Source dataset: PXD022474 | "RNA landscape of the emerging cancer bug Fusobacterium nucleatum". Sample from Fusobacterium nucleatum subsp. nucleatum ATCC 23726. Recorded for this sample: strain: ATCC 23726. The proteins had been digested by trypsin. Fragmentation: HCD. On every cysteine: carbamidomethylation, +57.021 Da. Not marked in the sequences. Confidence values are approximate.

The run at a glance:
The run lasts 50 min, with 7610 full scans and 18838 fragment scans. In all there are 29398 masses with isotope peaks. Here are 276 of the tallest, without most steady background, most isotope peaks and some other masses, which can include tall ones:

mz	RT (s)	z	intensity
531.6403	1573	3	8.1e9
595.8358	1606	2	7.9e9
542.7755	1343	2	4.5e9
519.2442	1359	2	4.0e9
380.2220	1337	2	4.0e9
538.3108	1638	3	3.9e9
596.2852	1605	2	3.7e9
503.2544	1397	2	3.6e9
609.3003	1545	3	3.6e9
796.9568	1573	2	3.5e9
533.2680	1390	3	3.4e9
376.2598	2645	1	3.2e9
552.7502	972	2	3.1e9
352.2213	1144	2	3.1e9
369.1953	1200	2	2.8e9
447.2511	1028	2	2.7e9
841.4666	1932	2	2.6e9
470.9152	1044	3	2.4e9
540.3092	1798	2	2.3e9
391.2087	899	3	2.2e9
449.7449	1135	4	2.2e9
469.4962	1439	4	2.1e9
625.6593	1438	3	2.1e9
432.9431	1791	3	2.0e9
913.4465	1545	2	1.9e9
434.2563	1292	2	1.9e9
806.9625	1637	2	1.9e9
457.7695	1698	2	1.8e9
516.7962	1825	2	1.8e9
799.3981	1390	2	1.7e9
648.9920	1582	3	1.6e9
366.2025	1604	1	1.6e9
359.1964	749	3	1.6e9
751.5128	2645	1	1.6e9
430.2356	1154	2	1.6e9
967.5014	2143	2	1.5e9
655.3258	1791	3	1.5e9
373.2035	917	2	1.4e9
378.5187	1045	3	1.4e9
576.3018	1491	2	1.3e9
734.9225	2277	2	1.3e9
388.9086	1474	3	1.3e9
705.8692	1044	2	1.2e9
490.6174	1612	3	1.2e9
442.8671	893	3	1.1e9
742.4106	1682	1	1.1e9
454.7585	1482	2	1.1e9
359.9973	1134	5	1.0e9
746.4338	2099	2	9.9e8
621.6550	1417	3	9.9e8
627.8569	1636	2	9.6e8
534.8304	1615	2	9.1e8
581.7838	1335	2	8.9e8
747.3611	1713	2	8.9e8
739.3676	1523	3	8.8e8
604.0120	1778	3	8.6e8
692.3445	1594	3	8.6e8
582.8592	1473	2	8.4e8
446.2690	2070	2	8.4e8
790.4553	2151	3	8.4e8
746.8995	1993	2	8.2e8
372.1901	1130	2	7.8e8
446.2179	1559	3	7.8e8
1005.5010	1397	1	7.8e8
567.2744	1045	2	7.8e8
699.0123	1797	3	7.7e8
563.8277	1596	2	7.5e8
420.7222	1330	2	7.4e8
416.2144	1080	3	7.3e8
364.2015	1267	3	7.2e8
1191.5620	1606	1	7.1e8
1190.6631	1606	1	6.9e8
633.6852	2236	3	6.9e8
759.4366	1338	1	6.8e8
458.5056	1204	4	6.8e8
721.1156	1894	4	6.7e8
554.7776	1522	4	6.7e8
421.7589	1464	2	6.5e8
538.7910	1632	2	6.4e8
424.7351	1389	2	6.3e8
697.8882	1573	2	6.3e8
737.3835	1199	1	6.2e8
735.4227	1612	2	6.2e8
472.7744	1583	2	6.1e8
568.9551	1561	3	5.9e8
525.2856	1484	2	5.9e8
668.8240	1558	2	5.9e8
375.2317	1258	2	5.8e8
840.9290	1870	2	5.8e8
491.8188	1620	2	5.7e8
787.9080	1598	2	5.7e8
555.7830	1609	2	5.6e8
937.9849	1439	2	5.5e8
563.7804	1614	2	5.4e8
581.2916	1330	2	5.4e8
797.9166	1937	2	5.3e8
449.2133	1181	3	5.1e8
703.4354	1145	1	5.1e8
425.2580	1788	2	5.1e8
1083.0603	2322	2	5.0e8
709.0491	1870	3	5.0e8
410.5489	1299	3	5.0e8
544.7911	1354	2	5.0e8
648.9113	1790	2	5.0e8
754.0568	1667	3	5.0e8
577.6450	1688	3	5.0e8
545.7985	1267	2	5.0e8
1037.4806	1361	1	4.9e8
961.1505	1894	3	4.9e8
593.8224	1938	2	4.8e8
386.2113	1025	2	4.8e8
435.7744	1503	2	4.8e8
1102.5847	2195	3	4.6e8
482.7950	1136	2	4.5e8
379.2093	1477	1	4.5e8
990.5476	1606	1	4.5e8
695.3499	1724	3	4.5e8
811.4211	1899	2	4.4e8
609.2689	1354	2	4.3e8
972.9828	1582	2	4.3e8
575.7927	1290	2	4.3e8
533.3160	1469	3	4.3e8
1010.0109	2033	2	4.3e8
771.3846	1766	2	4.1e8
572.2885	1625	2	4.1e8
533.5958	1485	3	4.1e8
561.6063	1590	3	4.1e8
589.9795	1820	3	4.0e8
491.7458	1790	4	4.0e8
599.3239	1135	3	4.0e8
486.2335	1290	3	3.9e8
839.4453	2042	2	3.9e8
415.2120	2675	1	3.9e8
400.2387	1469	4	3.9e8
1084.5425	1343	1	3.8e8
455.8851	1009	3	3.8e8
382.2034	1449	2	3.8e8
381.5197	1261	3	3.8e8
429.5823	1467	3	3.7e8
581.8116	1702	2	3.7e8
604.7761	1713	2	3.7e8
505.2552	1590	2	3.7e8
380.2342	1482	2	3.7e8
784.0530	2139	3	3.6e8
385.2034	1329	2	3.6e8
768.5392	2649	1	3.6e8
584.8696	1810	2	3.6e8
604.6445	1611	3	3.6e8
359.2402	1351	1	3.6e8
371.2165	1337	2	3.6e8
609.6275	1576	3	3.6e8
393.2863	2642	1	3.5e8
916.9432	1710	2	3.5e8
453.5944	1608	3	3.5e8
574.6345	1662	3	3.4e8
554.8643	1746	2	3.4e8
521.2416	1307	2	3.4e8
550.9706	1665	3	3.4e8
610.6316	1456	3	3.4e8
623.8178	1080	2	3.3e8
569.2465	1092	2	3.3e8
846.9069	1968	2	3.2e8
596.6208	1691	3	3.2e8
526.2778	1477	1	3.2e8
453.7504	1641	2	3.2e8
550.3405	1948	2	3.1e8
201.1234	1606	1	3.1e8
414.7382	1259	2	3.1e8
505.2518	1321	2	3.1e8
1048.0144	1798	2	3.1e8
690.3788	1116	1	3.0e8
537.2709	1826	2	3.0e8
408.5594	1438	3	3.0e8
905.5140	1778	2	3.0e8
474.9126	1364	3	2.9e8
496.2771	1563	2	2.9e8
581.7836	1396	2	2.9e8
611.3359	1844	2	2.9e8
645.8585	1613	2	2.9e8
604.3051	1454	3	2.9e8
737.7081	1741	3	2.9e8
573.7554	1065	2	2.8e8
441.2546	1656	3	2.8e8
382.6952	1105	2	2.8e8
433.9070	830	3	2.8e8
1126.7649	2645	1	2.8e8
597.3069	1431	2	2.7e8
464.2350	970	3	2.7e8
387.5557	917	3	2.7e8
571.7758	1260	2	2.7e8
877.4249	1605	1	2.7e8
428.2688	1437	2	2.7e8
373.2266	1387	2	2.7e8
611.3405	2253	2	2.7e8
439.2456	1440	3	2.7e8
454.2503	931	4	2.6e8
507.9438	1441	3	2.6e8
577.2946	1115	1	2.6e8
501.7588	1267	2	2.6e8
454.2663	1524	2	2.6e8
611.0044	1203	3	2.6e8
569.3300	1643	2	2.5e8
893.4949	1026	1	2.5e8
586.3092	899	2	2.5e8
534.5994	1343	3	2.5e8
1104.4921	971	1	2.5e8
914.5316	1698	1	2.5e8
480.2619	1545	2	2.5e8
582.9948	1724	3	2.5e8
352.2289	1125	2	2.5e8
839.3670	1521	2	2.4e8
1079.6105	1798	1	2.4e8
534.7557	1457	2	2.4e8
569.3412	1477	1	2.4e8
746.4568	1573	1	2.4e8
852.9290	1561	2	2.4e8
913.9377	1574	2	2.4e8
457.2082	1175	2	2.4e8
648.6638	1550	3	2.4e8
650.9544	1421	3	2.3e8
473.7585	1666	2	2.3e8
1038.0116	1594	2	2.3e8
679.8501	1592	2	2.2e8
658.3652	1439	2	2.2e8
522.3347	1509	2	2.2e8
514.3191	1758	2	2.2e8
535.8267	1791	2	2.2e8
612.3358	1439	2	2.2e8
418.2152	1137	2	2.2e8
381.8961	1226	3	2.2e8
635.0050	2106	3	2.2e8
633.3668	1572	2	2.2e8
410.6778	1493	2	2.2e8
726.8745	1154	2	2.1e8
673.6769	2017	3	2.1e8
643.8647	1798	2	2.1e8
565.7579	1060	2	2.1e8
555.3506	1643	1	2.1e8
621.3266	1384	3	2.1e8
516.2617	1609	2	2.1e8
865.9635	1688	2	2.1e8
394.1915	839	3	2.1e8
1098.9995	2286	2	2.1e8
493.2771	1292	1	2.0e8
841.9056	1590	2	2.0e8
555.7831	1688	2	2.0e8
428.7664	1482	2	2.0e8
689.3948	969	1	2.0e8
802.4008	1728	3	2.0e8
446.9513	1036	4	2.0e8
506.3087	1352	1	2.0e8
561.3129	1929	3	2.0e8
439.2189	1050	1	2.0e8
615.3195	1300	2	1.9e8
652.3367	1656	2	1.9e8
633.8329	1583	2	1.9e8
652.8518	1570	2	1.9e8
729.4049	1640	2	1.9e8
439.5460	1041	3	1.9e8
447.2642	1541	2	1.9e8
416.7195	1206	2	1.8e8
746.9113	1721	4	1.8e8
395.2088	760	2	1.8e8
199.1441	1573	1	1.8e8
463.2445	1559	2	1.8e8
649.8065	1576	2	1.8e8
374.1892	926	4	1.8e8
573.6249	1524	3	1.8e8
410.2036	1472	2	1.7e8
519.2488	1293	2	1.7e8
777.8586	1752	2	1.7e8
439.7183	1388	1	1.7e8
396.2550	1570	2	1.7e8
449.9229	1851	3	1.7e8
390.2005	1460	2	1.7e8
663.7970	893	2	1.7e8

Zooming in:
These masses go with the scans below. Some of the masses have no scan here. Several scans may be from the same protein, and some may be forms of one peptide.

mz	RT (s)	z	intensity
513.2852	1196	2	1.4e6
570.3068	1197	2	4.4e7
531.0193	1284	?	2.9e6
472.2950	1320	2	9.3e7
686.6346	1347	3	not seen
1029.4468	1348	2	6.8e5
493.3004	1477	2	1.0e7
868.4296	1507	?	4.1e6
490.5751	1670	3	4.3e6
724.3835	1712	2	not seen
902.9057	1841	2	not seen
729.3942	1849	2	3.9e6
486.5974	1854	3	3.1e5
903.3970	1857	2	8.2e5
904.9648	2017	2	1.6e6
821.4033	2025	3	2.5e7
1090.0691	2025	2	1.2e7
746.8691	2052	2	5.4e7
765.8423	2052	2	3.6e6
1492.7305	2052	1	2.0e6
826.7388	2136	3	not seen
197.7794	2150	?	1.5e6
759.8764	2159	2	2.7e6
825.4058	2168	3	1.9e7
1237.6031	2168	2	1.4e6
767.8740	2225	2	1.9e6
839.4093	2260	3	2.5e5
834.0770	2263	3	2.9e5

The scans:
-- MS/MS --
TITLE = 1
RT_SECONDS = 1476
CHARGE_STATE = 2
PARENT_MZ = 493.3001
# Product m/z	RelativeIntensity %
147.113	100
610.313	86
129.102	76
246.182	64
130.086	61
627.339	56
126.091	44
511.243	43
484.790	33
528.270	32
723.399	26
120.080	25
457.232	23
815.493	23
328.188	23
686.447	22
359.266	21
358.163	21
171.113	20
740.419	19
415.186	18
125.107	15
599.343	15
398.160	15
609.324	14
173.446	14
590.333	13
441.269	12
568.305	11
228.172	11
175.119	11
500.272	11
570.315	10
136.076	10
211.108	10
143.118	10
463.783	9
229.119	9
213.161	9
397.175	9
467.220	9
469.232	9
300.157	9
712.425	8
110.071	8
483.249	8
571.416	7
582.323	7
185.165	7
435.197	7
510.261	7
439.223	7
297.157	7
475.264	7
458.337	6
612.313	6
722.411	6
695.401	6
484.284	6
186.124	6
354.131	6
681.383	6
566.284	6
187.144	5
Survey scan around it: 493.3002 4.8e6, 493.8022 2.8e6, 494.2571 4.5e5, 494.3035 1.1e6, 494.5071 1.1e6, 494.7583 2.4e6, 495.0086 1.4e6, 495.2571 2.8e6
Peak labels: 129.10 is y(1)-H2O, 130.09 is y(1)-NH3, 143.12 is a(1), 147.11 is y(1), 171.11 is b(1), 185.17 is internal-IV-CO, 213.16 is internal-IV, 228.17 is y(2)-H2O, 229.12 is internal-DI, 246.18 is y(2), 300.16 is b(2), 328.19 is internal-DIV, 358.16 is internal-EDI, 359.27 is y(3), 397.18 is b(3)-H2O, 398.16 is b(3)-NH3, 415.19 is b(3), 441.27 is internal-DIVI, 457.23 is internal-EDIV, 458.34 is y(4), 484.79 is precursor-NH3(2+), 500.27 is a(4), 510.26 is b(4)-H2O, 511.24 is b(4)-NH3, 528.27 is b(4), 571.42 is y(5), 599.34 is a(5), 609.32 is b(5)-H2O, 610.31 is b(5)-NH3, 627.34 is b(5), 686.45 is y(6), 712.43 is a(6), 722.41 is b(6)-H2O, 723.40 is b(6)-NH3, 740.42 is b(6), 815.49 is y(7)
Top candidate: (+42.01)-KEDIVIVK (0.90)

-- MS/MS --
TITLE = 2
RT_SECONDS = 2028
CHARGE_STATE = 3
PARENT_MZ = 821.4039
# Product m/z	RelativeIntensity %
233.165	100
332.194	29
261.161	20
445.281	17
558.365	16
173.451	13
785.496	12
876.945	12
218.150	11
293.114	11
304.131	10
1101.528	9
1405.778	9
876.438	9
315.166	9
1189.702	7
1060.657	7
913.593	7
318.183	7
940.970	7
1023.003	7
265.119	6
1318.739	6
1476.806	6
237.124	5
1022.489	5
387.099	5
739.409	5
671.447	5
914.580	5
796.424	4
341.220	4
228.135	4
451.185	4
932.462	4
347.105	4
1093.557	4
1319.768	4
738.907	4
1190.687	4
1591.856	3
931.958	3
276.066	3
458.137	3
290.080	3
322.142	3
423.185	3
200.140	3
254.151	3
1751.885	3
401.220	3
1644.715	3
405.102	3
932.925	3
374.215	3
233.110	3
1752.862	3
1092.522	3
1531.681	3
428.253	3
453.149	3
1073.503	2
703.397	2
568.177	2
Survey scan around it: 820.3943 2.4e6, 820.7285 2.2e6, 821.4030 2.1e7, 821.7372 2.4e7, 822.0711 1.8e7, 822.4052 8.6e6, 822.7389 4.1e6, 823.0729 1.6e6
Peak labels: 200.14 is y(2)-H2O, 218.15 is y(2), 228.14 is internal-NI, 233.17 is a(2), 237.12 is internal-TY-CO, 261.16 is b(2), 265.12 is internal-TY, 276.07 is internal-CD, 290.08 is internal-EC, 293.11 is internal-YE, 304.13 is internal-GTY-H2O, 315.17 is y(3)-NH3, 318.18 is b(3), 322.14 is internal-GTY, 332.19 is y(3), 341.22 is internal-NIL, 347.11 is internal-CDA, 401.22 is b(4)-H2O, 428.25 is y(4)-NH3, 445.28 is y(4), 451.19 is internal-GTYE, 453.15 is internal-YEC, 558.37 is y(5), 568.18 is internal-YECD, 671.45 is y(6), 703.40 is y(12)(2+), 738.91 is y(13)(2+), 739.41 is y(13)(2+) 13C, 785.50 is y(7), 796.42 is y(14)(2+), 876.44 is y(15)(2+), 876.95 is y(15)(2+) 13C, 913.59 is y(8), 931.96 is y(16)-H2O(2+), 932.46 is y(16)-NH3(2+), 940.97 is y(16)(2+), 1022.49 is y(17)(2+), 1060.66 is y(9), 1092.52 is y(19)-H2O(2+), 1101.53 is y(19)(2+), 1189.70 is y(10), 1318.74 is y(11), 1405.78 is y(12), 1476.81 is y(13), 1591.86 is y(14), 1751.89 is y(15)
Top candidate: FIGTYECDASEEFKNILINAK (0.99)

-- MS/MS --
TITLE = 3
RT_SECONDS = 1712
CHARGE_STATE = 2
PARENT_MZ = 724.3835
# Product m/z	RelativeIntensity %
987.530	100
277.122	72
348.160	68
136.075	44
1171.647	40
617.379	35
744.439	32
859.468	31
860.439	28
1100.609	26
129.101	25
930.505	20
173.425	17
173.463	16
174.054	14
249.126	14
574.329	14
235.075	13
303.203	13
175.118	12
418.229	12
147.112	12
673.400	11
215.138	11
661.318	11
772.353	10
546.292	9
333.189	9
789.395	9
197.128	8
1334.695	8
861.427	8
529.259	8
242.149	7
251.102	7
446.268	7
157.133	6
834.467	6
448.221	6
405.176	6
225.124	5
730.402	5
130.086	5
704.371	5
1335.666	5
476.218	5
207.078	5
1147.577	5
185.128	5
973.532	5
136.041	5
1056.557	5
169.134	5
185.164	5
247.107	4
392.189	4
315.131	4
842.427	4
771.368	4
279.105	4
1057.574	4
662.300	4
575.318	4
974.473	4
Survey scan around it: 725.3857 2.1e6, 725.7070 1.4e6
Peak labels: 157.13 is internal-AL-CO, 175.12 is y(1), 185.13 is internal-AL, 235.08 is internal-M(+31.99)A, 242.15 is internal-QL, 249.13 is a(2), 277.12 is b(2), 315.13 is internal-GADA, 333.19 is y(3), 348.16 is b(3), 446.27 is y(4), 574.33 is y(5), 673.40 is y(6), 744.44 is y(7), 842.43 is y(8)-NH3, 859.47 is y(8), 930.51 is y(9), 987.53 is y(10), 1100.61 is y(11), 1171.65 is y(12), 1334.70 is y(13)
Top candidate: IM(+31.99)ALGADAVQLGTR (0.90)

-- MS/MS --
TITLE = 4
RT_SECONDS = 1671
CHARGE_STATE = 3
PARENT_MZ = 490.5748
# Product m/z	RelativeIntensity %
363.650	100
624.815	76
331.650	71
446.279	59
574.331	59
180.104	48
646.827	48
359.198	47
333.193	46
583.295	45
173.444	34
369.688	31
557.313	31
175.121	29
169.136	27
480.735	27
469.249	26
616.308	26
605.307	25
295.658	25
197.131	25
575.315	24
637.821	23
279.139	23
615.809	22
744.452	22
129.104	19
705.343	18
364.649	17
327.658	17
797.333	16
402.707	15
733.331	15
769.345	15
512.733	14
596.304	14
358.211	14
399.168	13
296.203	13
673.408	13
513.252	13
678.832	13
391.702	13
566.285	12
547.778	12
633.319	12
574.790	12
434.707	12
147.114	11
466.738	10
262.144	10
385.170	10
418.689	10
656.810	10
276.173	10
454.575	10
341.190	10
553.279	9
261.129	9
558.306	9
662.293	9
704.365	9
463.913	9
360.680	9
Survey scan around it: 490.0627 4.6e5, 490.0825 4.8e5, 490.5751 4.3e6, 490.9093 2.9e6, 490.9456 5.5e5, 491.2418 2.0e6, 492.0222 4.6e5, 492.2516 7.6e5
Peak labels: 175.12 is y(1), 197.13 is b(2)-CH4SO, 261.13 is b(2), 276.17 is y(2), 333.19 is y(3), 446.28 is y(4), 469.25 is precursor-CH4SO(3+), 513.25 is y(10)(2+), 557.31 is y(5)-NH3, 574.33 is y(5), 596.30 is y(12)-H2O(2+), 605.31 is y(12)(2+), 646.83 is y(13)-CH4SO(2+), 662.29 is b(7)-CH4SO, 673.41 is y(6), 678.83 is y(13)(2+), 733.33 is b(8)-CH4SO, 744.45 is y(7), 797.33 is b(8)
Top candidate: IM(+15.99)ALGADAVQLGTR with a calcium ion in place of two protons (+37.947 Da); the site is not settled (0.40)

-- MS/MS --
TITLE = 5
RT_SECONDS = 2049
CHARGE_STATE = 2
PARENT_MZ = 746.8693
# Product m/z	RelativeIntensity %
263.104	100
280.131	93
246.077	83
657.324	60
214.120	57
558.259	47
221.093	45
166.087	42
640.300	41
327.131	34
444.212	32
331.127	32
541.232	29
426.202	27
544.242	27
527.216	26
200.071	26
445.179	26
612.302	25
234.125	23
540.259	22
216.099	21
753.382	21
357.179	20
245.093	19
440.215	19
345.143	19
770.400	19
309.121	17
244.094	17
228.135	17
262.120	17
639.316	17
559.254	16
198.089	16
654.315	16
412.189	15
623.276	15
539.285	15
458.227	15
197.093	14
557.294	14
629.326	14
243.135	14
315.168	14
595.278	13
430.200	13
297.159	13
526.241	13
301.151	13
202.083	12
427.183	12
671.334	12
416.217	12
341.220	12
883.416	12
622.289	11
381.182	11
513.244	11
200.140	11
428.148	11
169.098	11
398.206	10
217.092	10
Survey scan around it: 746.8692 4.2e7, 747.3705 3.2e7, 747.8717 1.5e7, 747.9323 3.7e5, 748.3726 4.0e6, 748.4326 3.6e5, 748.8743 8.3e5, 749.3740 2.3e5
Peak labels: 166.09 is y(1), 197.09 is b(2)-NH3, 214.12 is b(2), 262.12 is y(2)-H2O, 263.10 is y(2)-NH3, 280.13 is y(2), 297.16 is internal-NTV-H2O, 301.15 is b(3), 315.17 is internal-NTV, 327.13 is internal-ENT-H2O, 331.13 is internal-NSE, 341.22 is internal-NII, 345.14 is internal-ENT, 357.18 is internal-ENI, 412.19 is b(4)-H2O, 430.20 is b(4), 444.21 is internal-SENI, 458.23 is internal-IENT, 527.22 is b(5)-NH3, 544.24 is b(5), 629.33 is a(6), 639.32 is b(6)-H2O, 640.30 is b(6)-NH3, 657.32 is b(6), 753.38 is b(7)-NH3, 770.40 is b(7)
Top candidate: VNSENIIENTVNF (0.99)

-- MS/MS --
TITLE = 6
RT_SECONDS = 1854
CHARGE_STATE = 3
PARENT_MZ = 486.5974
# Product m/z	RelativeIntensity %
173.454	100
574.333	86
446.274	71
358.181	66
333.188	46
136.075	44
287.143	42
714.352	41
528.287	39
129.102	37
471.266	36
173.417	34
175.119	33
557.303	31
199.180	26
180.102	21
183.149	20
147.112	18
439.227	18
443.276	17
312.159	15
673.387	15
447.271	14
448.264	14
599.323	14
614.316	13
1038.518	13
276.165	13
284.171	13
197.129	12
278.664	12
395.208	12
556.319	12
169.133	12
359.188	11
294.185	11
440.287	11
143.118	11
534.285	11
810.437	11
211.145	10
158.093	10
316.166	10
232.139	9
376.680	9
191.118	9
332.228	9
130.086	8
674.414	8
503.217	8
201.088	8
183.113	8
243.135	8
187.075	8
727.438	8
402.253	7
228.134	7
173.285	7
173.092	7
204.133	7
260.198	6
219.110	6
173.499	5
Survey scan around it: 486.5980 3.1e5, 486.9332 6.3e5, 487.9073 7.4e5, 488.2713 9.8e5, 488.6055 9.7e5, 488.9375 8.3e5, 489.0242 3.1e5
Relative to scan 3, the neutral mass is about 10.02 Da heavier. Shared peaks include scan 3's y(1), y(3), y(4) and y(5). Moved by the same mass: that scan's b(2) to 287.14, b(3) to 358.18.
Peak labels: 158.09 is y(1)-NH3, 175.12 is y(1), 228.13 is internal-VQ, 276.17 is y(2), 278.66 is y(5)-H2O(2+), 287.14 is b(2), 316.17 is y(3)-NH3, 333.19 is y(3), 358.18 is b(3), 446.27 is y(4), 471.27 is b(4), 528.29 is b(5), 556.32 is y(5)-H2O, 557.30 is y(5)-NH3, 574.33 is y(5), 599.32 is b(6), 714.35 is b(7)
Top candidate: (+42.01)-IMALGADAVQLGTR (0.90)

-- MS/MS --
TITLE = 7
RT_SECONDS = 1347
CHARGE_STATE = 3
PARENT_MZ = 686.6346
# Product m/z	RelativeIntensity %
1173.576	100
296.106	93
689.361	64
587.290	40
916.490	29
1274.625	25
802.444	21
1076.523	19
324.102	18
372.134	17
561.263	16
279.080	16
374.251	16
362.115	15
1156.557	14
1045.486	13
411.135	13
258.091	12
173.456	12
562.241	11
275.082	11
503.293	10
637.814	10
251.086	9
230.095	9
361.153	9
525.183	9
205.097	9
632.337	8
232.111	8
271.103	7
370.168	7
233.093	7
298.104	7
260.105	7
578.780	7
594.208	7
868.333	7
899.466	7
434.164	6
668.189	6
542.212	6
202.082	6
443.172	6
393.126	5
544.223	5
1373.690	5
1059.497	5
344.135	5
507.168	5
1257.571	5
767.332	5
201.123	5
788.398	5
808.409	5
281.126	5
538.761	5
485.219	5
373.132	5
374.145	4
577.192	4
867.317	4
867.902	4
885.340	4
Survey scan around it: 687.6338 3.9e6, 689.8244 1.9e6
Peak labels: 201.12 is internal-VT, 202.08 is internal-SN, 230.10 is internal-PC-CO, 258.09 is internal-PC, 275.08 is internal-NC, 296.11 is a(2), 324.10 is b(2), 361.15 is internal-CVT, 362.12 is internal-SNC, 372.13 is internal-PCN, 374.25 is y(3), 393.13 is b(3)-H2O, 411.14 is b(3), 485.22 is internal-PCNL, 503.29 is y(4), 507.17 is b(4)-H2O, 525.18 is b(4), 538.76 is y(9)(2+), 578.78 is y(10)-NH3(2+), 587.29 is y(10)(2+), 632.34 is y(5), 637.81 is y(11)(2+), 668.19 is b(5)-NH3, 689.36 is y(6), 802.44 is y(7), 867.32 is b(7)-H2O, 867.90 is y(15)(2+), 885.34 is b(7), 899.47 is y(8)-NH3, 916.49 is y(8), 1059.50 is y(9)-NH3, 1076.52 is y(9), 1156.56 is y(10)-NH3, 1173.58 is y(10), 1274.63 is y(11), 1373.69 is y(12)
Top candidate: CYSNCVTPCNLGEEARK (0.99)

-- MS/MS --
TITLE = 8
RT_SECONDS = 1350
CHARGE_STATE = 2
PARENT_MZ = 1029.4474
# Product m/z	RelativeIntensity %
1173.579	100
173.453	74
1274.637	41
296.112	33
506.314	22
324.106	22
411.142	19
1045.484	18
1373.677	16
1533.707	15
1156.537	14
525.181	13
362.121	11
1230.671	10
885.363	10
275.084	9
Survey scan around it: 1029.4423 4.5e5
The same neutral mass as scan 7, at another charge and at about the same time. Recurring here: that scan's b(2), b(3), b(4), y(10), y(11) and y(12).
Peak labels: 275.08 is internal-NC, 296.11 is a(2), 324.11 is b(2), 411.14 is b(3), 525.18 is b(4), 1156.54 is y(10)-NH3, 1173.58 is y(10), 1274.64 is y(11), 1373.68 is y(12), 1533.71 is y(13)
Top candidate: CYSNCVTPCNLGEEARK (0.90)

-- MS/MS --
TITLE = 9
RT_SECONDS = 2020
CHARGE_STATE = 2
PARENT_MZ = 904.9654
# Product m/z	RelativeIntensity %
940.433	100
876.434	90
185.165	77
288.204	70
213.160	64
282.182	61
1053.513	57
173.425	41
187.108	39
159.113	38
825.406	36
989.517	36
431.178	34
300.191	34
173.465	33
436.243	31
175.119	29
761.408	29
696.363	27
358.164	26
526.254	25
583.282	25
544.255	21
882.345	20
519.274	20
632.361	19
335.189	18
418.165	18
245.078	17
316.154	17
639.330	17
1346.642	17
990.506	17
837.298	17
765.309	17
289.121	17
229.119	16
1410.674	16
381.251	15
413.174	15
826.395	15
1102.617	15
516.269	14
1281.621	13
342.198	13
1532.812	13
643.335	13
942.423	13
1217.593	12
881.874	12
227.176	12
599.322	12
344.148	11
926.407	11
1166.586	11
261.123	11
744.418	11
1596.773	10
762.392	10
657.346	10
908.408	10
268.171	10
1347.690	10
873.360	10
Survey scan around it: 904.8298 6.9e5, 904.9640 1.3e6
Peak labels: 185.17 is a(2), 213.16 is b(2), 282.18 is b(3)-H2O, 300.19 is b(3), 316.15 is internal-SVE, 335.19 is y(3), 344.15 is internal-VED, 358.16 is internal-EDL, 381.25 is b(4)-H2O, 431.18 is internal-SVED, 436.24 is y(4), 583.28 is y(5), 632.36 is y(6)-CH4SO, 643.34 is b(6), 696.36 is y(6), 761.41 is y(7)-CH4SO, 825.41 is y(7), 876.43 is y(8)-CH4SO, 940.43 is y(8), 989.52 is y(9)-CH4SO, 1053.51 is y(9), 1166.59 is y(10), 1281.62 is y(11), 1410.67 is y(12), 1596.77 is y(14)
Top candidate: LVSVEDLIN(+0.98)ELM(+15.99)TSTK (0.98)

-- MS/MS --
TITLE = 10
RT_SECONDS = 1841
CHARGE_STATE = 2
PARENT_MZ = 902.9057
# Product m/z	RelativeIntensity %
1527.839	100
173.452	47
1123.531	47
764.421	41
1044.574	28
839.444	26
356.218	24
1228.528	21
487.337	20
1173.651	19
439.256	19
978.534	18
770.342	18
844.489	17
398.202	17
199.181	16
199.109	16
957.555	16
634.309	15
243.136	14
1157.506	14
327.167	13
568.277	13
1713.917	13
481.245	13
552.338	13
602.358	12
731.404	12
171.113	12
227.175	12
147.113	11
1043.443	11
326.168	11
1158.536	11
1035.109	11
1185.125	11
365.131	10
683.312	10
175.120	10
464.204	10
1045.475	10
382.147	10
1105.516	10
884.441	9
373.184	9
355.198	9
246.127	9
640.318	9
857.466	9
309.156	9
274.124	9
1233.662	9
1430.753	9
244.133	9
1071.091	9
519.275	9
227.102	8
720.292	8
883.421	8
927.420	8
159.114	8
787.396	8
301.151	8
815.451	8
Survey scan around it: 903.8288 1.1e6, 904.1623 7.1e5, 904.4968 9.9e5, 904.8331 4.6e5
Peak labels: 147.11 is y(1), 301.15 is y(3)-NH3, 464.20 is b(4), 481.25 is y(4), 568.28 is y(5), 683.31 is y(6), 770.34 is y(7), 883.42 is y(8), 1043.44 is y(9), 1157.51 is y(10), 1228.53 is y(11)
Top candidate: VGFCIANCLSDSYNGK (0.90)

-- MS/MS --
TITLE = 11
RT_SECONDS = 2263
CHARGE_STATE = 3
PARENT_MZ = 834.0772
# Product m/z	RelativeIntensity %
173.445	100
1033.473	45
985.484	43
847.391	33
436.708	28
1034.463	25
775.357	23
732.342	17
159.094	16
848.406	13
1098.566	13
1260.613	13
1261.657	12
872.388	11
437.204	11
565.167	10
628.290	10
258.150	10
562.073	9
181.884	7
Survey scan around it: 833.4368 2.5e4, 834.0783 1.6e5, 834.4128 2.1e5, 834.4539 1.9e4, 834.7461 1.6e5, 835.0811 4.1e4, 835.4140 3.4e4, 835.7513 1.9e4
Peak labels: 159.09 is Imm-W, 258.15 is y(2)-NH3, 436.71 is b(7)(2+), 732.34 is y(6), 775.36 is b(6), 847.39 is y(7), 872.39 is b(7), 985.48 is b(8), 1033.47 is y(8), 1098.57 is b(9), 1260.61 is y(11)
Top candidate: (+26.02)-DKWGDFPIIAAGGIWDNDDIQK (0.35)

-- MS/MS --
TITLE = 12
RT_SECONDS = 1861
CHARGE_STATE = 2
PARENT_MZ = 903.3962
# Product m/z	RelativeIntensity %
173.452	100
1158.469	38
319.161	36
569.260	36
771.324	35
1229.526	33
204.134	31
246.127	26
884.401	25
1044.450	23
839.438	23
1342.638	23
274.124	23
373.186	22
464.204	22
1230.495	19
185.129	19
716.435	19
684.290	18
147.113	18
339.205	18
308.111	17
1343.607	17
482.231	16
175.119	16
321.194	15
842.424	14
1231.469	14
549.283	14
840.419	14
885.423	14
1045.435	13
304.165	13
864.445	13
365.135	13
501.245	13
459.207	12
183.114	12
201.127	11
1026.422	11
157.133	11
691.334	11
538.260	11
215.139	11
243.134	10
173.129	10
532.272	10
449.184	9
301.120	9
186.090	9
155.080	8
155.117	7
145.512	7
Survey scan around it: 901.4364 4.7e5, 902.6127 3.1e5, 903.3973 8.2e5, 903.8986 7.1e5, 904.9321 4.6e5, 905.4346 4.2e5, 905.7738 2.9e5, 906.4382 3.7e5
Compared with scan 10, this peptide measures about 0.98 Da heavier. Recurring here: scan 10's b(4) and y(1). Moved by the same mass: that scan's y(4) to 482.23, y(5) to 569.26, y(6) to 684.29, y(7) to 771.32, y(8) to 884.40.
Peak labels: 147.11 is y(1), 204.13 is y(2), 304.17 is b(3), 319.16 is y(3), 459.21 is internal-CIAN, 464.20 is b(4), 482.23 is y(4), 569.26 is y(5), 684.29 is y(6), 771.32 is y(7), 884.40 is y(8), 1026.42 is y(9)-H2O, 1044.45 is y(9), 1158.47 is y(10), 1229.53 is y(11)
Top candidate: VGFCIANCLSDSYN(+0.98)GK (0.98)

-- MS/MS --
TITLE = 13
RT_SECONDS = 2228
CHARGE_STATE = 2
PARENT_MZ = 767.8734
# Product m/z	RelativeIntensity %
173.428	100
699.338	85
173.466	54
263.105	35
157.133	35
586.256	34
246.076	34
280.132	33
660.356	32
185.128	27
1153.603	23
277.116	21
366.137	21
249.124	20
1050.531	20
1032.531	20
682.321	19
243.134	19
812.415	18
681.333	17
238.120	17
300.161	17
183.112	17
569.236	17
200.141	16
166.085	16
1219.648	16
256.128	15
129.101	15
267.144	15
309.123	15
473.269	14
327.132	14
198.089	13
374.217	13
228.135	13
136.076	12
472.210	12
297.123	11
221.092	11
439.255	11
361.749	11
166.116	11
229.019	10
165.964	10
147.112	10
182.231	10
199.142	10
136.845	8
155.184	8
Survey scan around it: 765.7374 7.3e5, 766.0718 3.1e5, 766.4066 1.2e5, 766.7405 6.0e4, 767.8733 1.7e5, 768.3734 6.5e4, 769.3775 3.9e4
Against scan 5, this peptide measures about 42.01 Da heavier. Shared peaks include scan 5's y(1) and y(2). Shifted by that mass: that scan's b(2) to 256.13, b(4) to 472.21, b(5) to 586.26, b(6) to 699.34, b(7) to 812.42.
Peak labels: 166.09 is y(1), 228.14 is a(2), 238.12 is b(2)-H2O, 256.13 is b(2), 263.11 is y(2)-NH3, 280.13 is y(2), 472.21 is b(4), 569.24 is b(5)-NH3, 586.26 is b(5), 681.33 is b(6)-H2O, 682.32 is b(6)-NH3, 699.34 is b(6), 812.42 is b(7)
Top candidate: (+42.01)-VNSENIIENTVNF (0.85)

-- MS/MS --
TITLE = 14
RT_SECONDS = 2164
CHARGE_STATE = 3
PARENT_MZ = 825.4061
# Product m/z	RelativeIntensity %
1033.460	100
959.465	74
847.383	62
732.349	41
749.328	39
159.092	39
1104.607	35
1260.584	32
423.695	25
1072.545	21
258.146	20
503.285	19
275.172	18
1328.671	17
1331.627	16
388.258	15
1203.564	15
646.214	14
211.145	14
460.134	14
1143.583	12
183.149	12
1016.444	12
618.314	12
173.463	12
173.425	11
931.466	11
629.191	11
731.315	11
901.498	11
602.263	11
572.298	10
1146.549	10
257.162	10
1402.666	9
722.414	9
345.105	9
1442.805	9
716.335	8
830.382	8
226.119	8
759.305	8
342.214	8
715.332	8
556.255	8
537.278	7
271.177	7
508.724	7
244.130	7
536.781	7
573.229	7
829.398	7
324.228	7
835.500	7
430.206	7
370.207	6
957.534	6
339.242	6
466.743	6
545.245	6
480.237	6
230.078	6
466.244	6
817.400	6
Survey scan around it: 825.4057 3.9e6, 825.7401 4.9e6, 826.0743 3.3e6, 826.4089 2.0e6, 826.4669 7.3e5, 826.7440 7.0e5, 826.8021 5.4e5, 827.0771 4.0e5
Peak labels: 159.09 is Imm-W, 183.15 is internal-PI-CO, 211.15 is internal-PI, 226.12 is b(2)-H2O, 230.08 is internal-DN, 244.13 is b(2), 257.16 is y(2)-H2O, 258.15 is y(2)-NH3, 275.17 is y(2), 324.23 is internal-PII, 345.11 is internal-DND, 388.26 is y(3), 423.70 is b(7)(2+), 430.21 is b(3), 460.13 is internal-DNDD, 480.24 is b(8)(2+), 503.29 is y(4), 508.72 is y(8)-NH3(2+), 536.78 is b(9)(2+), 537.28 is b(9)(2+) 13C, 572.30 is b(10)(2+), 602.26 is b(5), 618.31 is y(5), 715.33 is y(6)-NH3, 731.32 is b(6)-H2O, 732.35 is y(6), 749.33 is b(6), 847.38 is y(7), 931.47 is a(8), 959.47 is b(8), 1016.44 is y(8)-NH3, 1033.46 is y(8), 1072.55 is b(9), 1143.58 is b(10), 1146.55 is y(9), 1203.56 is y(10), 1260.58 is y(11), 1328.67 is b(13), 1331.63 is y(12), 1402.67 is y(13)
Top candidate: DKWGDFPIIAAGGIWDNDDIQK (0.99)

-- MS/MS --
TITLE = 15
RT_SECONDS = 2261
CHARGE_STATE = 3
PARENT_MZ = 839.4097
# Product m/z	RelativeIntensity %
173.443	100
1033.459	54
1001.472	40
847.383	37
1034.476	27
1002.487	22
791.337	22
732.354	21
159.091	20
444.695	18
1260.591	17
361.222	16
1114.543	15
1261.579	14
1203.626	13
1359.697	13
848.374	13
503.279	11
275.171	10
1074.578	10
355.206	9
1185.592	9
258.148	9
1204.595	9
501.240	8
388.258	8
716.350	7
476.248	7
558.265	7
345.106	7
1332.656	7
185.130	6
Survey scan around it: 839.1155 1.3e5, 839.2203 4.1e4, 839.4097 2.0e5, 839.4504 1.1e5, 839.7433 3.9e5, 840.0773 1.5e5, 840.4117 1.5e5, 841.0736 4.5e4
Relative to scan 14, this peptide measures about 42.01 Da heavier. The peaks in common include that scan's y(2), y(3), y(4), y(6), y(7), y(8) and y(11). Shifted by that mass, divided by the ion's charge: that scan's b(6) to 791.34, b(7)(2+) to 444.70, b(8) to 1001.47, b(8)(2+) to 501.24, b(9) to 1114.54.
Peak labels: 159.09 is Imm-W, 185.13 is internal-IA, 258.15 is a(2), 275.17 is y(2), 345.11 is internal-DND, 388.26 is y(3), 444.70 is b(7)(2+), 501.24 is b(8)(2+), 503.28 is y(4), 732.35 is y(6), 791.34 is b(6), 847.38 is y(7), 1001.47 is b(8), 1033.46 is y(8), 1114.54 is b(9), 1185.59 is b(10), 1260.59 is y(11)
Top candidate: (+42.01)-DKWGDFPIIAAGGIWDNDDIQK (0.65)

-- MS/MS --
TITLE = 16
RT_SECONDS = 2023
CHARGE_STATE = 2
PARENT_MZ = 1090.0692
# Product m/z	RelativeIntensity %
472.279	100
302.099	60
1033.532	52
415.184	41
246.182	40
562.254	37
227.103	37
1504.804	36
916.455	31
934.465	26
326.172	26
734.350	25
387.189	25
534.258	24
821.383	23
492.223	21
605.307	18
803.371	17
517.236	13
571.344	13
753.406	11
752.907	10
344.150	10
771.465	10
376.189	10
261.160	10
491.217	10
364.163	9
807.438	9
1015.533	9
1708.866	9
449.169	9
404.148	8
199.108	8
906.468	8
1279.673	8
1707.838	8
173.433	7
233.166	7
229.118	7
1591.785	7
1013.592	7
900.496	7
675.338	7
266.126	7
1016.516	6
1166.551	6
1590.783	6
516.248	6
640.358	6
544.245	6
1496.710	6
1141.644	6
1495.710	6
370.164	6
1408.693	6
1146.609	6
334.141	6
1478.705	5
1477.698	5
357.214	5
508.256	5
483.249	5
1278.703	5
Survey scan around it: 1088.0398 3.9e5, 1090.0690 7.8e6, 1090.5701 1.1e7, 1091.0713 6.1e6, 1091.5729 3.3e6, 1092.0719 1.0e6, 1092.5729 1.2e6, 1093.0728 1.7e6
Peak labels: 199.11 is internal-PE-CO, 227.10 is internal-PE, 229.12 is internal-DL, 233.17 is internal-LF-CO, 246.18 is y(2), 261.16 is internal-LF, 266.13 is internal-HQ, 302.10 is b(3), 326.17 is internal-VPE, 357.21 is y(3)-H2O, 364.16 is internal-PEH, 376.19 is internal-DLF, 387.19 is a(4), 415.18 is b(4), 472.28 is y(4), 491.22 is internal-DDLF, 492.22 is internal-PEHQ, 508.26 is internal-EHQL, 534.26 is a(5), 544.25 is b(5)-H2O, 562.25 is b(5), 571.34 is y(5), 605.31 is internal-PEHQL, 675.34 is b(6), 734.35 is internal-PEHQLE, 752.91 is y(13)(2+), 753.41 is y(13)(2+) 13C, 771.47 is y(7), 900.50 is y(8), 1013.59 is y(9), 1141.64 is y(10), 1166.55 is b(10), 1278.70 is y(11), 1408.69 is b(12), 1477.70 is b(13)-H2O, 1478.71 is b(13)-H2O 13C, 1495.71 is b(13), 1496.71 is b(13) 13C, 1504.80 is y(13), 1590.78 is b(14)-H2O, 1591.79 is b(14)-NH3
Top candidate: ADDLFIPEHQLESIVPEVK (0.50); alternatively ADDLFLPEHQLESIVPEVK (0.50)
These differ only by I and L, which have the same mass.

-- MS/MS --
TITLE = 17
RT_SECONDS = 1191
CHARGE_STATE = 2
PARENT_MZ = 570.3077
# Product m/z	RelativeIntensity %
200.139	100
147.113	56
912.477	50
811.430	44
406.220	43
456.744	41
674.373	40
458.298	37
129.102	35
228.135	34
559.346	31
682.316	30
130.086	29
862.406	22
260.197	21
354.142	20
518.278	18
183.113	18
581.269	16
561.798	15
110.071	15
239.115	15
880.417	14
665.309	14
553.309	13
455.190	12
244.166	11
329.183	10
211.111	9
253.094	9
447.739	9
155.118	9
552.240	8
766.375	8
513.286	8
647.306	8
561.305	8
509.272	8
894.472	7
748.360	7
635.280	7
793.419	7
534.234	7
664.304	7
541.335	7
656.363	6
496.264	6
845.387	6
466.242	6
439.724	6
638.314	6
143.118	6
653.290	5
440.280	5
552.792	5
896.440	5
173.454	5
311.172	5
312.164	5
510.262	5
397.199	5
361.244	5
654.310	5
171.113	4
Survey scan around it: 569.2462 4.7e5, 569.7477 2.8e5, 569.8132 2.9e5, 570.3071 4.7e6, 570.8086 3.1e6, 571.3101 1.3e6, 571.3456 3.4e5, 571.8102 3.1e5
Peak labels: 110.07 is Imm-H, 129.10 is y(1)-H2O, 130.09 is y(1)-NH3, 147.11 is y(1), 200.14 is a(2), 228.14 is b(2), 239.12 is internal-TH, 253.09 is internal-HD, 260.20 is y(2), 311.17 is b(3)-H2O, 329.18 is b(3), 354.14 is internal-THD, 361.24 is y(3), 406.22 is y(7)(2+), 447.74 is y(8)-H2O(2+), 455.19 is internal-THDT, 456.74 is y(8)(2+), 458.30 is y(4), 466.24 is b(4), 513.29 is y(9)(2+), 541.34 is y(5)-H2O, 559.35 is y(5), 561.31 is precursor-H2O(2+), 561.80 is precursor-NH3(2+), 581.27 is b(5), 656.36 is y(6)-H2O, 664.30 is b(6)-H2O, 674.37 is y(6), 682.32 is b(6), 793.42 is y(7)-H2O, 811.43 is y(7), 862.41 is b(8)-H2O, 880.42 is b(8), 894.47 is y(8)-H2O, 912.48 is y(8)
Top candidate: NLTHDTPTIK (0.99)

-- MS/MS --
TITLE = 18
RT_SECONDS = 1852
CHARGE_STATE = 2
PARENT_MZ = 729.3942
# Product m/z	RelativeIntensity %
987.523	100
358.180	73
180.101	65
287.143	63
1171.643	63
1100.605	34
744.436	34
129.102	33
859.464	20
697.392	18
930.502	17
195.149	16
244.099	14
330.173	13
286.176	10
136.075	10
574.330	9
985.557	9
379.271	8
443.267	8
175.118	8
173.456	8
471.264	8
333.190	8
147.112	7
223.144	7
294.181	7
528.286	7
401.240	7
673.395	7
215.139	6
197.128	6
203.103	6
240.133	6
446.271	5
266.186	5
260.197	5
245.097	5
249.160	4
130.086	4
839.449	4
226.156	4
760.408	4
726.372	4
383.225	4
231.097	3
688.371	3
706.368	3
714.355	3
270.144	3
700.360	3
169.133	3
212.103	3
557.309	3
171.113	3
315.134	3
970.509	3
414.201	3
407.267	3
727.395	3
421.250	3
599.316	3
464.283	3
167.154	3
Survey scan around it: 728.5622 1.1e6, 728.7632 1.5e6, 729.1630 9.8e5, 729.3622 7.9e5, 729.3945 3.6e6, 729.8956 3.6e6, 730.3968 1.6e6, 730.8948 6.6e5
The same neutral mass as scan 6, in a different charge state and at about the same time. A modification may sit on another residue here, which would move the fragments between the two sites. The peaks in common include that scan's b(3), b(4), b(5), b(7), y(1), y(3), y(4) and y(5).
Peak labels: 171.11 is internal-LG, 175.12 is y(1), 223.14 is b(2)-CH4SO, 287.14 is b(2), 294.18 is b(3)-CH4SO, 333.19 is y(3), 358.18 is b(3), 407.27 is b(4)-CH4SO, 414.20 is internal-DAVQ, 443.27 is a(4), 446.27 is y(4), 471.26 is b(4), 528.29 is b(5), 557.31 is y(5)-NH3, 574.33 is y(5), 673.40 is y(6), 697.39 is precursor-CH4SO(2+), 714.36 is b(7), 744.44 is y(7), 859.46 is y(8), 930.50 is y(9), 987.52 is y(10), 1100.61 is y(11), 1171.64 is y(12)
Top candidate: (+26.02)-IM(+15.99)ALGADAVQLGTR (0.90)

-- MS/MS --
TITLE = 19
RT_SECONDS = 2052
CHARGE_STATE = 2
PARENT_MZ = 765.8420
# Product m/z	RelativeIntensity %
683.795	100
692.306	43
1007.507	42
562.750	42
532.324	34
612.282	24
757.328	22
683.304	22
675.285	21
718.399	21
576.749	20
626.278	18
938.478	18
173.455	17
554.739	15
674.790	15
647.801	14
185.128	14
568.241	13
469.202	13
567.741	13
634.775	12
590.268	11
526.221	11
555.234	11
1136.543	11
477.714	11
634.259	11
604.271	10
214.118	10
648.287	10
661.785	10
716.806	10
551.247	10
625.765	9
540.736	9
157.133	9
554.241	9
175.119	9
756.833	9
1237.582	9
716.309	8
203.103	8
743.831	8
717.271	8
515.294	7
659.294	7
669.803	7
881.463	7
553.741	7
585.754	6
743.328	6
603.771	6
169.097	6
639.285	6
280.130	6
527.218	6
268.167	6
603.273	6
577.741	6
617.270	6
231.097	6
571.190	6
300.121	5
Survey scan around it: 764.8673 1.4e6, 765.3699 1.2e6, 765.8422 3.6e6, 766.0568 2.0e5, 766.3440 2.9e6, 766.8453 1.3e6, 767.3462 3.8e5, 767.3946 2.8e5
Peak labels: 214.12 is b(2), 280.13 is y(2), 526.22 is b(5)-H2O, 527.22 is b(5)-NH3, 756.83 is precursor-H2O(2+), 757.33 is precursor-NH3(2+)
Top candidate: VNSENIIENTVNF plus a calcium ion in place of two protons (+37.947 Da), site not determined (0.40)

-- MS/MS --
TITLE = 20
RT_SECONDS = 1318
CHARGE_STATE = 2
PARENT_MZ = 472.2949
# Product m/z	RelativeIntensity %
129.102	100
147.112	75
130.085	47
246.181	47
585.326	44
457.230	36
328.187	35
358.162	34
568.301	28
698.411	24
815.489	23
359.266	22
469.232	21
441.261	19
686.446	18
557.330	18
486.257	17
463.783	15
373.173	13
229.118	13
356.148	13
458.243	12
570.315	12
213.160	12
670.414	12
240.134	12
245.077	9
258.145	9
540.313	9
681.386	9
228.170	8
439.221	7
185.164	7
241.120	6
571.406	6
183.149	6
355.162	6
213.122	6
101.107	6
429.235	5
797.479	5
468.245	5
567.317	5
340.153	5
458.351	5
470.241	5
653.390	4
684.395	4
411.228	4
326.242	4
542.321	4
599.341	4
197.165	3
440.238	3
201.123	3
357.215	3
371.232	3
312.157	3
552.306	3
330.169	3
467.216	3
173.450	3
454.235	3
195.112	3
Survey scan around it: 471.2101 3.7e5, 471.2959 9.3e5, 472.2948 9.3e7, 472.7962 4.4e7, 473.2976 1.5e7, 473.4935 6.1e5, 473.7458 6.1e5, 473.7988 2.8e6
Against scan 1, the neutral mass is about 42.01 Da lighter. Shared peaks include that scan's y(1), y(2), y(3), y(6) and y(7). Shifted by that mass: that scan's b(2) to 258.15, b(3) to 373.17, b(4) to 486.26, b(5) to 585.33, b(6) to 698.41.
Peak labels: 101.11 is a(1), 129.10 is y(1)-H2O, 130.09 is y(1)-NH3, 147.11 is y(1), 185.16 is internal-IV-CO, 201.12 is internal-DI-CO, 213.16 is internal-IV, 228.17 is y(2)-H2O, 229.12 is internal-DI, 240.13 is b(2)-H2O, 241.12 is b(2)-NH3, 245.08 is internal-ED, 246.18 is y(2), 258.15 is b(2), 326.24 is internal-IVI, 328.19 is internal-DIV, 340.15 is internal-EDI-H2O, 355.16 is b(3)-H2O, 356.15 is b(3)-NH3, 358.16 is internal-EDI, 359.27 is y(3), 373.17 is b(3), 457.23 is internal-EDIV, 463.78 is precursor-NH3(2+), 468.25 is b(4)-H2O, 469.23 is b(4)-NH3, 486.26 is b(4), 557.33 is a(5), 567.32 is b(5)-H2O, 568.30 is b(5)-NH3, 585.33 is b(5), 670.41 is a(6), 681.39 is b(6)-NH3, 686.45 is y(6), 698.41 is b(6), 797.48 is b(7), 815.49 is y(7)
Top candidate: KEDIVIVK (0.99)

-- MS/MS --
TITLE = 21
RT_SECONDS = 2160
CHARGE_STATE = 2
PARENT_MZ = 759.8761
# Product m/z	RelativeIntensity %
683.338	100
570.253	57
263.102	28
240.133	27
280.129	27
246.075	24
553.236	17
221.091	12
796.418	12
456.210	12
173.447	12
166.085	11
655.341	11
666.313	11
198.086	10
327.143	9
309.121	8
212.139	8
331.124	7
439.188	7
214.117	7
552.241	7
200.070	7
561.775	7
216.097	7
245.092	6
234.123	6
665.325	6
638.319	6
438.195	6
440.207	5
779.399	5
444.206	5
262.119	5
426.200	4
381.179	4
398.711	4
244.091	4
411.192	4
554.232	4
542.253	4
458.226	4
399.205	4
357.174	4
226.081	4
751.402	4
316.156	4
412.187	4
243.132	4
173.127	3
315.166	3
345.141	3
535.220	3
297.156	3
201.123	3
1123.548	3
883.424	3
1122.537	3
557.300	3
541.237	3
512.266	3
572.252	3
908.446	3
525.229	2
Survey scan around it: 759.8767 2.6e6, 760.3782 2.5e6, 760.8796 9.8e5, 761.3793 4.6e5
Relative to scan 5, the neutral mass is about 26.01 Da heavier. Shared peaks include that scan's y(1) and y(2). Moved by the same mass: that scan's b(2) to 240.13, b(4) to 456.21, b(5) to 570.25, b(6) to 683.34, b(7) to 796.42.
Peak labels: 166.09 is y(1), 173.13 is internal-TV-CO, 198.09 is internal-NT-H2O, 201.12 is internal-TV, 212.14 is a(2), 214.12 is internal-VN, 216.10 is internal-NT, 226.08 is internal-EN-H2O, 240.13 is b(2), 243.13 is internal-IE, 244.09 is internal-EN, 262.12 is y(2)-H2O, 263.10 is y(2)-NH3, 280.13 is y(2), 297.16 is internal-NTV-H2O, 315.17 is internal-NTV, 331.12 is internal-NSE, 345.14 is internal-ENT, 357.17 is internal-ENI, 438.20 is b(4)-H2O, 439.19 is b(4)-NH3, 444.21 is internal-SENI, 456.21 is b(4), 458.23 is internal-IENT, 542.25 is a(5), 552.24 is b(5)-H2O, 553.24 is b(5)-NH3, 570.25 is b(5), 655.34 is a(6), 665.33 is b(6)-H2O, 666.31 is b(6)-NH3, 683.34 is b(6), 779.40 is b(7)-NH3, 796.42 is b(7), 908.45 is b(8)-NH3, 1122.54 is b(10)-H2O, 1123.55 is b(10)-NH3
Top candidate: (+26.02)-VNSENIIENTVNF (0.90)

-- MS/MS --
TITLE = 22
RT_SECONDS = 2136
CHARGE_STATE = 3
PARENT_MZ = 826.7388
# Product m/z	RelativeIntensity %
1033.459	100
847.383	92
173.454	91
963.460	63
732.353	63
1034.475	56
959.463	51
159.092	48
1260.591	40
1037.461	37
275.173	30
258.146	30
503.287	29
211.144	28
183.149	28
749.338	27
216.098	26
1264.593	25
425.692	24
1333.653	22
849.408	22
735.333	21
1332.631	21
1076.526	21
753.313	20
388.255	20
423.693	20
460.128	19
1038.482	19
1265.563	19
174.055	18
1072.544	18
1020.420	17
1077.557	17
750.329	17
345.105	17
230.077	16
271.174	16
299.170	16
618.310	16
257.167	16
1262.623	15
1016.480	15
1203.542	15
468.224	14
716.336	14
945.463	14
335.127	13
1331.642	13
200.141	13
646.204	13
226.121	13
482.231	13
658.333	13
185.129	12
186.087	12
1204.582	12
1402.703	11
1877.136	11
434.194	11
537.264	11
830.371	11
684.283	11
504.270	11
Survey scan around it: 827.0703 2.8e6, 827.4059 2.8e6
Relative to scan 14, the neutral mass is about 4.00 Da heavier. The peaks in common include scan 14's y(4), y(5), y(6), y(7), y(8), y(10), y(11) and y(12). Shifted by that mass, divided by the ion's charge: scan 14's b(6) to 753.31, b(7)(2+) to 425.69, b(8) to 963.46, b(8)(2+) to 482.23, b(9) to 1076.53.
Peak labels: 159.09 is Imm-W, 183.15 is internal-PI-CO, 185.13 is internal-IA, 186.09 is internal-AGG, 211.14 is internal-PI, 226.12 is b(2)-H2O, 230.08 is internal-DN, 258.15 is y(2)-NH3, 275.17 is y(2), 299.17 is internal-AGGI, 345.11 is internal-DND, 388.26 is y(3), 425.69 is b(7)(2+), 460.13 is internal-DNDD, 482.23 is b(8)(2+), 503.29 is y(4), 618.31 is y(5), 658.33 is b(13)-NH3(2+), 732.35 is y(6), 753.31 is b(6), 847.38 is y(7), 945.46 is b(8)-H2O, 963.46 is b(8), 1033.46 is y(8), 1037.46 is b(19)-NH3(2+), 1076.53 is b(9), 1203.54 is y(10), 1260.59 is y(11), 1331.64 is y(12)
Top candidate: DKW(+3.99)GDFPIIAAGGIWDNDDIQK (0.75)

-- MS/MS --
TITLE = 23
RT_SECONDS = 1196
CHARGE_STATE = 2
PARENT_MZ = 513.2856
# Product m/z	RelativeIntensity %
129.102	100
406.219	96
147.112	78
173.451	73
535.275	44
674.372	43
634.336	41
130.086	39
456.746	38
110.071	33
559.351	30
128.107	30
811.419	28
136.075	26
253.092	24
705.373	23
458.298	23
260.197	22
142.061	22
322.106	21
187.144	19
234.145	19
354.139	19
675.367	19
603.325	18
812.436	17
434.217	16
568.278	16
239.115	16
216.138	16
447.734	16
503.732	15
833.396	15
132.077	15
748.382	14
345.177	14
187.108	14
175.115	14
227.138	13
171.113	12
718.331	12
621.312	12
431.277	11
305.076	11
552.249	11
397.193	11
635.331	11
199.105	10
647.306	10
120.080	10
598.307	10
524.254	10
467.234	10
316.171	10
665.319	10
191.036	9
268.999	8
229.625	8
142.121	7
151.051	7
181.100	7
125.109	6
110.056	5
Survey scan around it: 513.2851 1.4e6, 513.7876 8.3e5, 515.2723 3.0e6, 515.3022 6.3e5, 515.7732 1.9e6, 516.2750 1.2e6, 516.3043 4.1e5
Compared with scan 17, this peptide measures about 114.04 Da lighter. The two peak together, so the shorter may have broken off the longer in the ion source. Recurring here: that scan's y(1), y(2), y(4), y(5), y(6), y(7), y(7)(2+) and y(8)(2+). Moved by the same mass: scan 17's b(5) to 467.23 (b(4) here), b(6) to 568.28 (b(5) here).
Peak labels: 110.07 is Imm-H, 129.10 is y(1)-H2O, 130.09 is y(1)-NH3, 147.11 is y(1), 187.14 is a(2), 260.20 is y(2), 354.14 is internal-THD, 406.22 is y(7)(2+), 447.73 is y(8)-H2O(2+), 456.75 is y(8)(2+), 458.30 is y(4), 467.23 is b(4), 559.35 is y(5), 568.28 is b(5), 647.31 is b(6)-H2O, 665.32 is b(6), 674.37 is y(6), 811.42 is y(7)
Top candidate: LTHDTPTIK (0.99)

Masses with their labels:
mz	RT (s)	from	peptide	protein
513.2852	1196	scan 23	LTHDTPTIK	Oxidoreductase, 2-nitropropane dioxygenase family protein (D5RAS2)
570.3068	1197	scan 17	NLTHDTPTIK	Oxidoreductase, 2-nitropropane dioxygenase family protein (D5RAS2)
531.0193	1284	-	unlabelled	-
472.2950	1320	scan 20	KEDIVIVK	Oxidoreductase, 2-nitropropane dioxygenase family protein (D5RAS2)
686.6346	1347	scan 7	CYSNCVTPCNLGEEARK	Oxidoreductase, 2-nitropropane dioxygenase family protein (D5RAS2)
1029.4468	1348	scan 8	CYSNCVTPCNLGEEARK	Oxidoreductase, 2-nitropropane dioxygenase family protein (D5RAS2)
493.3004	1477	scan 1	(+42.01)-KEDIVIVK	Oxidoreductase, 2-nitropropane dioxygenase family protein (D5RAS2)
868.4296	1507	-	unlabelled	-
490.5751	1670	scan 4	IM(+15.99)ALGADAVQLGTR with a calcium ion in place of two protons (+37.947 Da); the site is not settled (only a guess)	Oxidoreductase, 2-nitropropane dioxygenase family protein (D5RAS2), if the peptide is right
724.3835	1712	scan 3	IM(+31.99)ALGADAVQLGTR	Oxidoreductase, 2-nitropropane dioxygenase family protein (D5RAS2)
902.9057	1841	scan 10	VGFCIANCLSDSYNGK	Oxidoreductase, 2-nitropropane dioxygenase family protein (D5RAS2)
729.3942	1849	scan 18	(+26.02)-IM(+15.99)ALGADAVQLGTR	Oxidoreductase, 2-nitropropane dioxygenase family protein (D5RAS2)
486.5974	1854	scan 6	(+42.01)-IMALGADAVQLGTR	Oxidoreductase, 2-nitropropane dioxygenase family protein (D5RAS2)
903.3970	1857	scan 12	VGFCIANCLSDSYN(+0.98)GK	Oxidoreductase, 2-nitropropane dioxygenase family protein (D5RAS2)
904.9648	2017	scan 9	LVSVEDLIN(+0.98)ELM(+15.99)TSTK	Oxidoreductase, 2-nitropropane dioxygenase family protein (D5RAS2)
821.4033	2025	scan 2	FIGTYECDASEEFKNILINAK	Oxidoreductase, 2-nitropropane dioxygenase family protein (D5RAS2)
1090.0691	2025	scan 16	ADDLFIPEHQLESIVPEVK (I or L uncertain)	Oxidoreductase, 2-nitropropane dioxygenase family protein (D5RAS2)
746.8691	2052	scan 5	VNSENIIENTVNF	Oxidoreductase, 2-nitropropane dioxygenase family protein (D5RAS2)
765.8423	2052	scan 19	VNSENIIENTVNF with a calcium ion in place of two protons (+37.947 Da) (unlocalised) (only a guess)	Oxidoreductase, 2-nitropropane dioxygenase family protein (D5RAS2), if the peptide is right
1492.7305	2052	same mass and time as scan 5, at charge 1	VNSENIIENTVNF	Oxidoreductase, 2-nitropropane dioxygenase family protein (D5RAS2)
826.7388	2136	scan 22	DKW(+3.99)GDFPIIAAGGIWDNDDIQK (uncertain)	Oxidoreductase, 2-nitropropane dioxygenase family protein (D5RAS2), if the peptide is right
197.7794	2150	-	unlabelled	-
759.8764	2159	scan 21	(+26.02)-VNSENIIENTVNF	Oxidoreductase, 2-nitropropane dioxygenase family protein (D5RAS2)
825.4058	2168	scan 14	DKWGDFPIIAAGGIWDNDDIQK	Oxidoreductase, 2-nitropropane dioxygenase family protein (D5RAS2)
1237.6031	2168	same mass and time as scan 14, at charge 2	DKWGDFPIIAAGGIWDNDDIQK	Oxidoreductase, 2-nitropropane dioxygenase family protein (D5RAS2)
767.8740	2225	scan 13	(+42.01)-VNSENIIENTVNF	Oxidoreductase, 2-nitropropane dioxygenase family protein (D5RAS2)
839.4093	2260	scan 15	(+42.01)-DKWGDFPIIAAGGIWDNDDIQK (uncertain)	Oxidoreductase, 2-nitropropane dioxygenase family protein (D5RAS2), if the peptide is right
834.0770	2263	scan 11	(+26.02)-DKWGDFPIIAAGGIWDNDDIQK (only a guess)	Oxidoreductase, 2-nitropropane dioxygenase family protein (D5RAS2), if the peptide is right

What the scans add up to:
- Scans 1, 2, 3, 5, 6, 7, 8, 9, 10, 12, 13, 14, 16, 17, 18, 20, 21 and 23: 11 peptides of Oxidoreductase, 2-nitropropane dioxygenase family protein (HMPREF0397_0307, D5RAS2). These scans cover residues 185-203, 207-271, 288-330, 348-363 and 370-382 of its 382 residues. Scans 4, 11, 15, 19 and 22 may belong here too.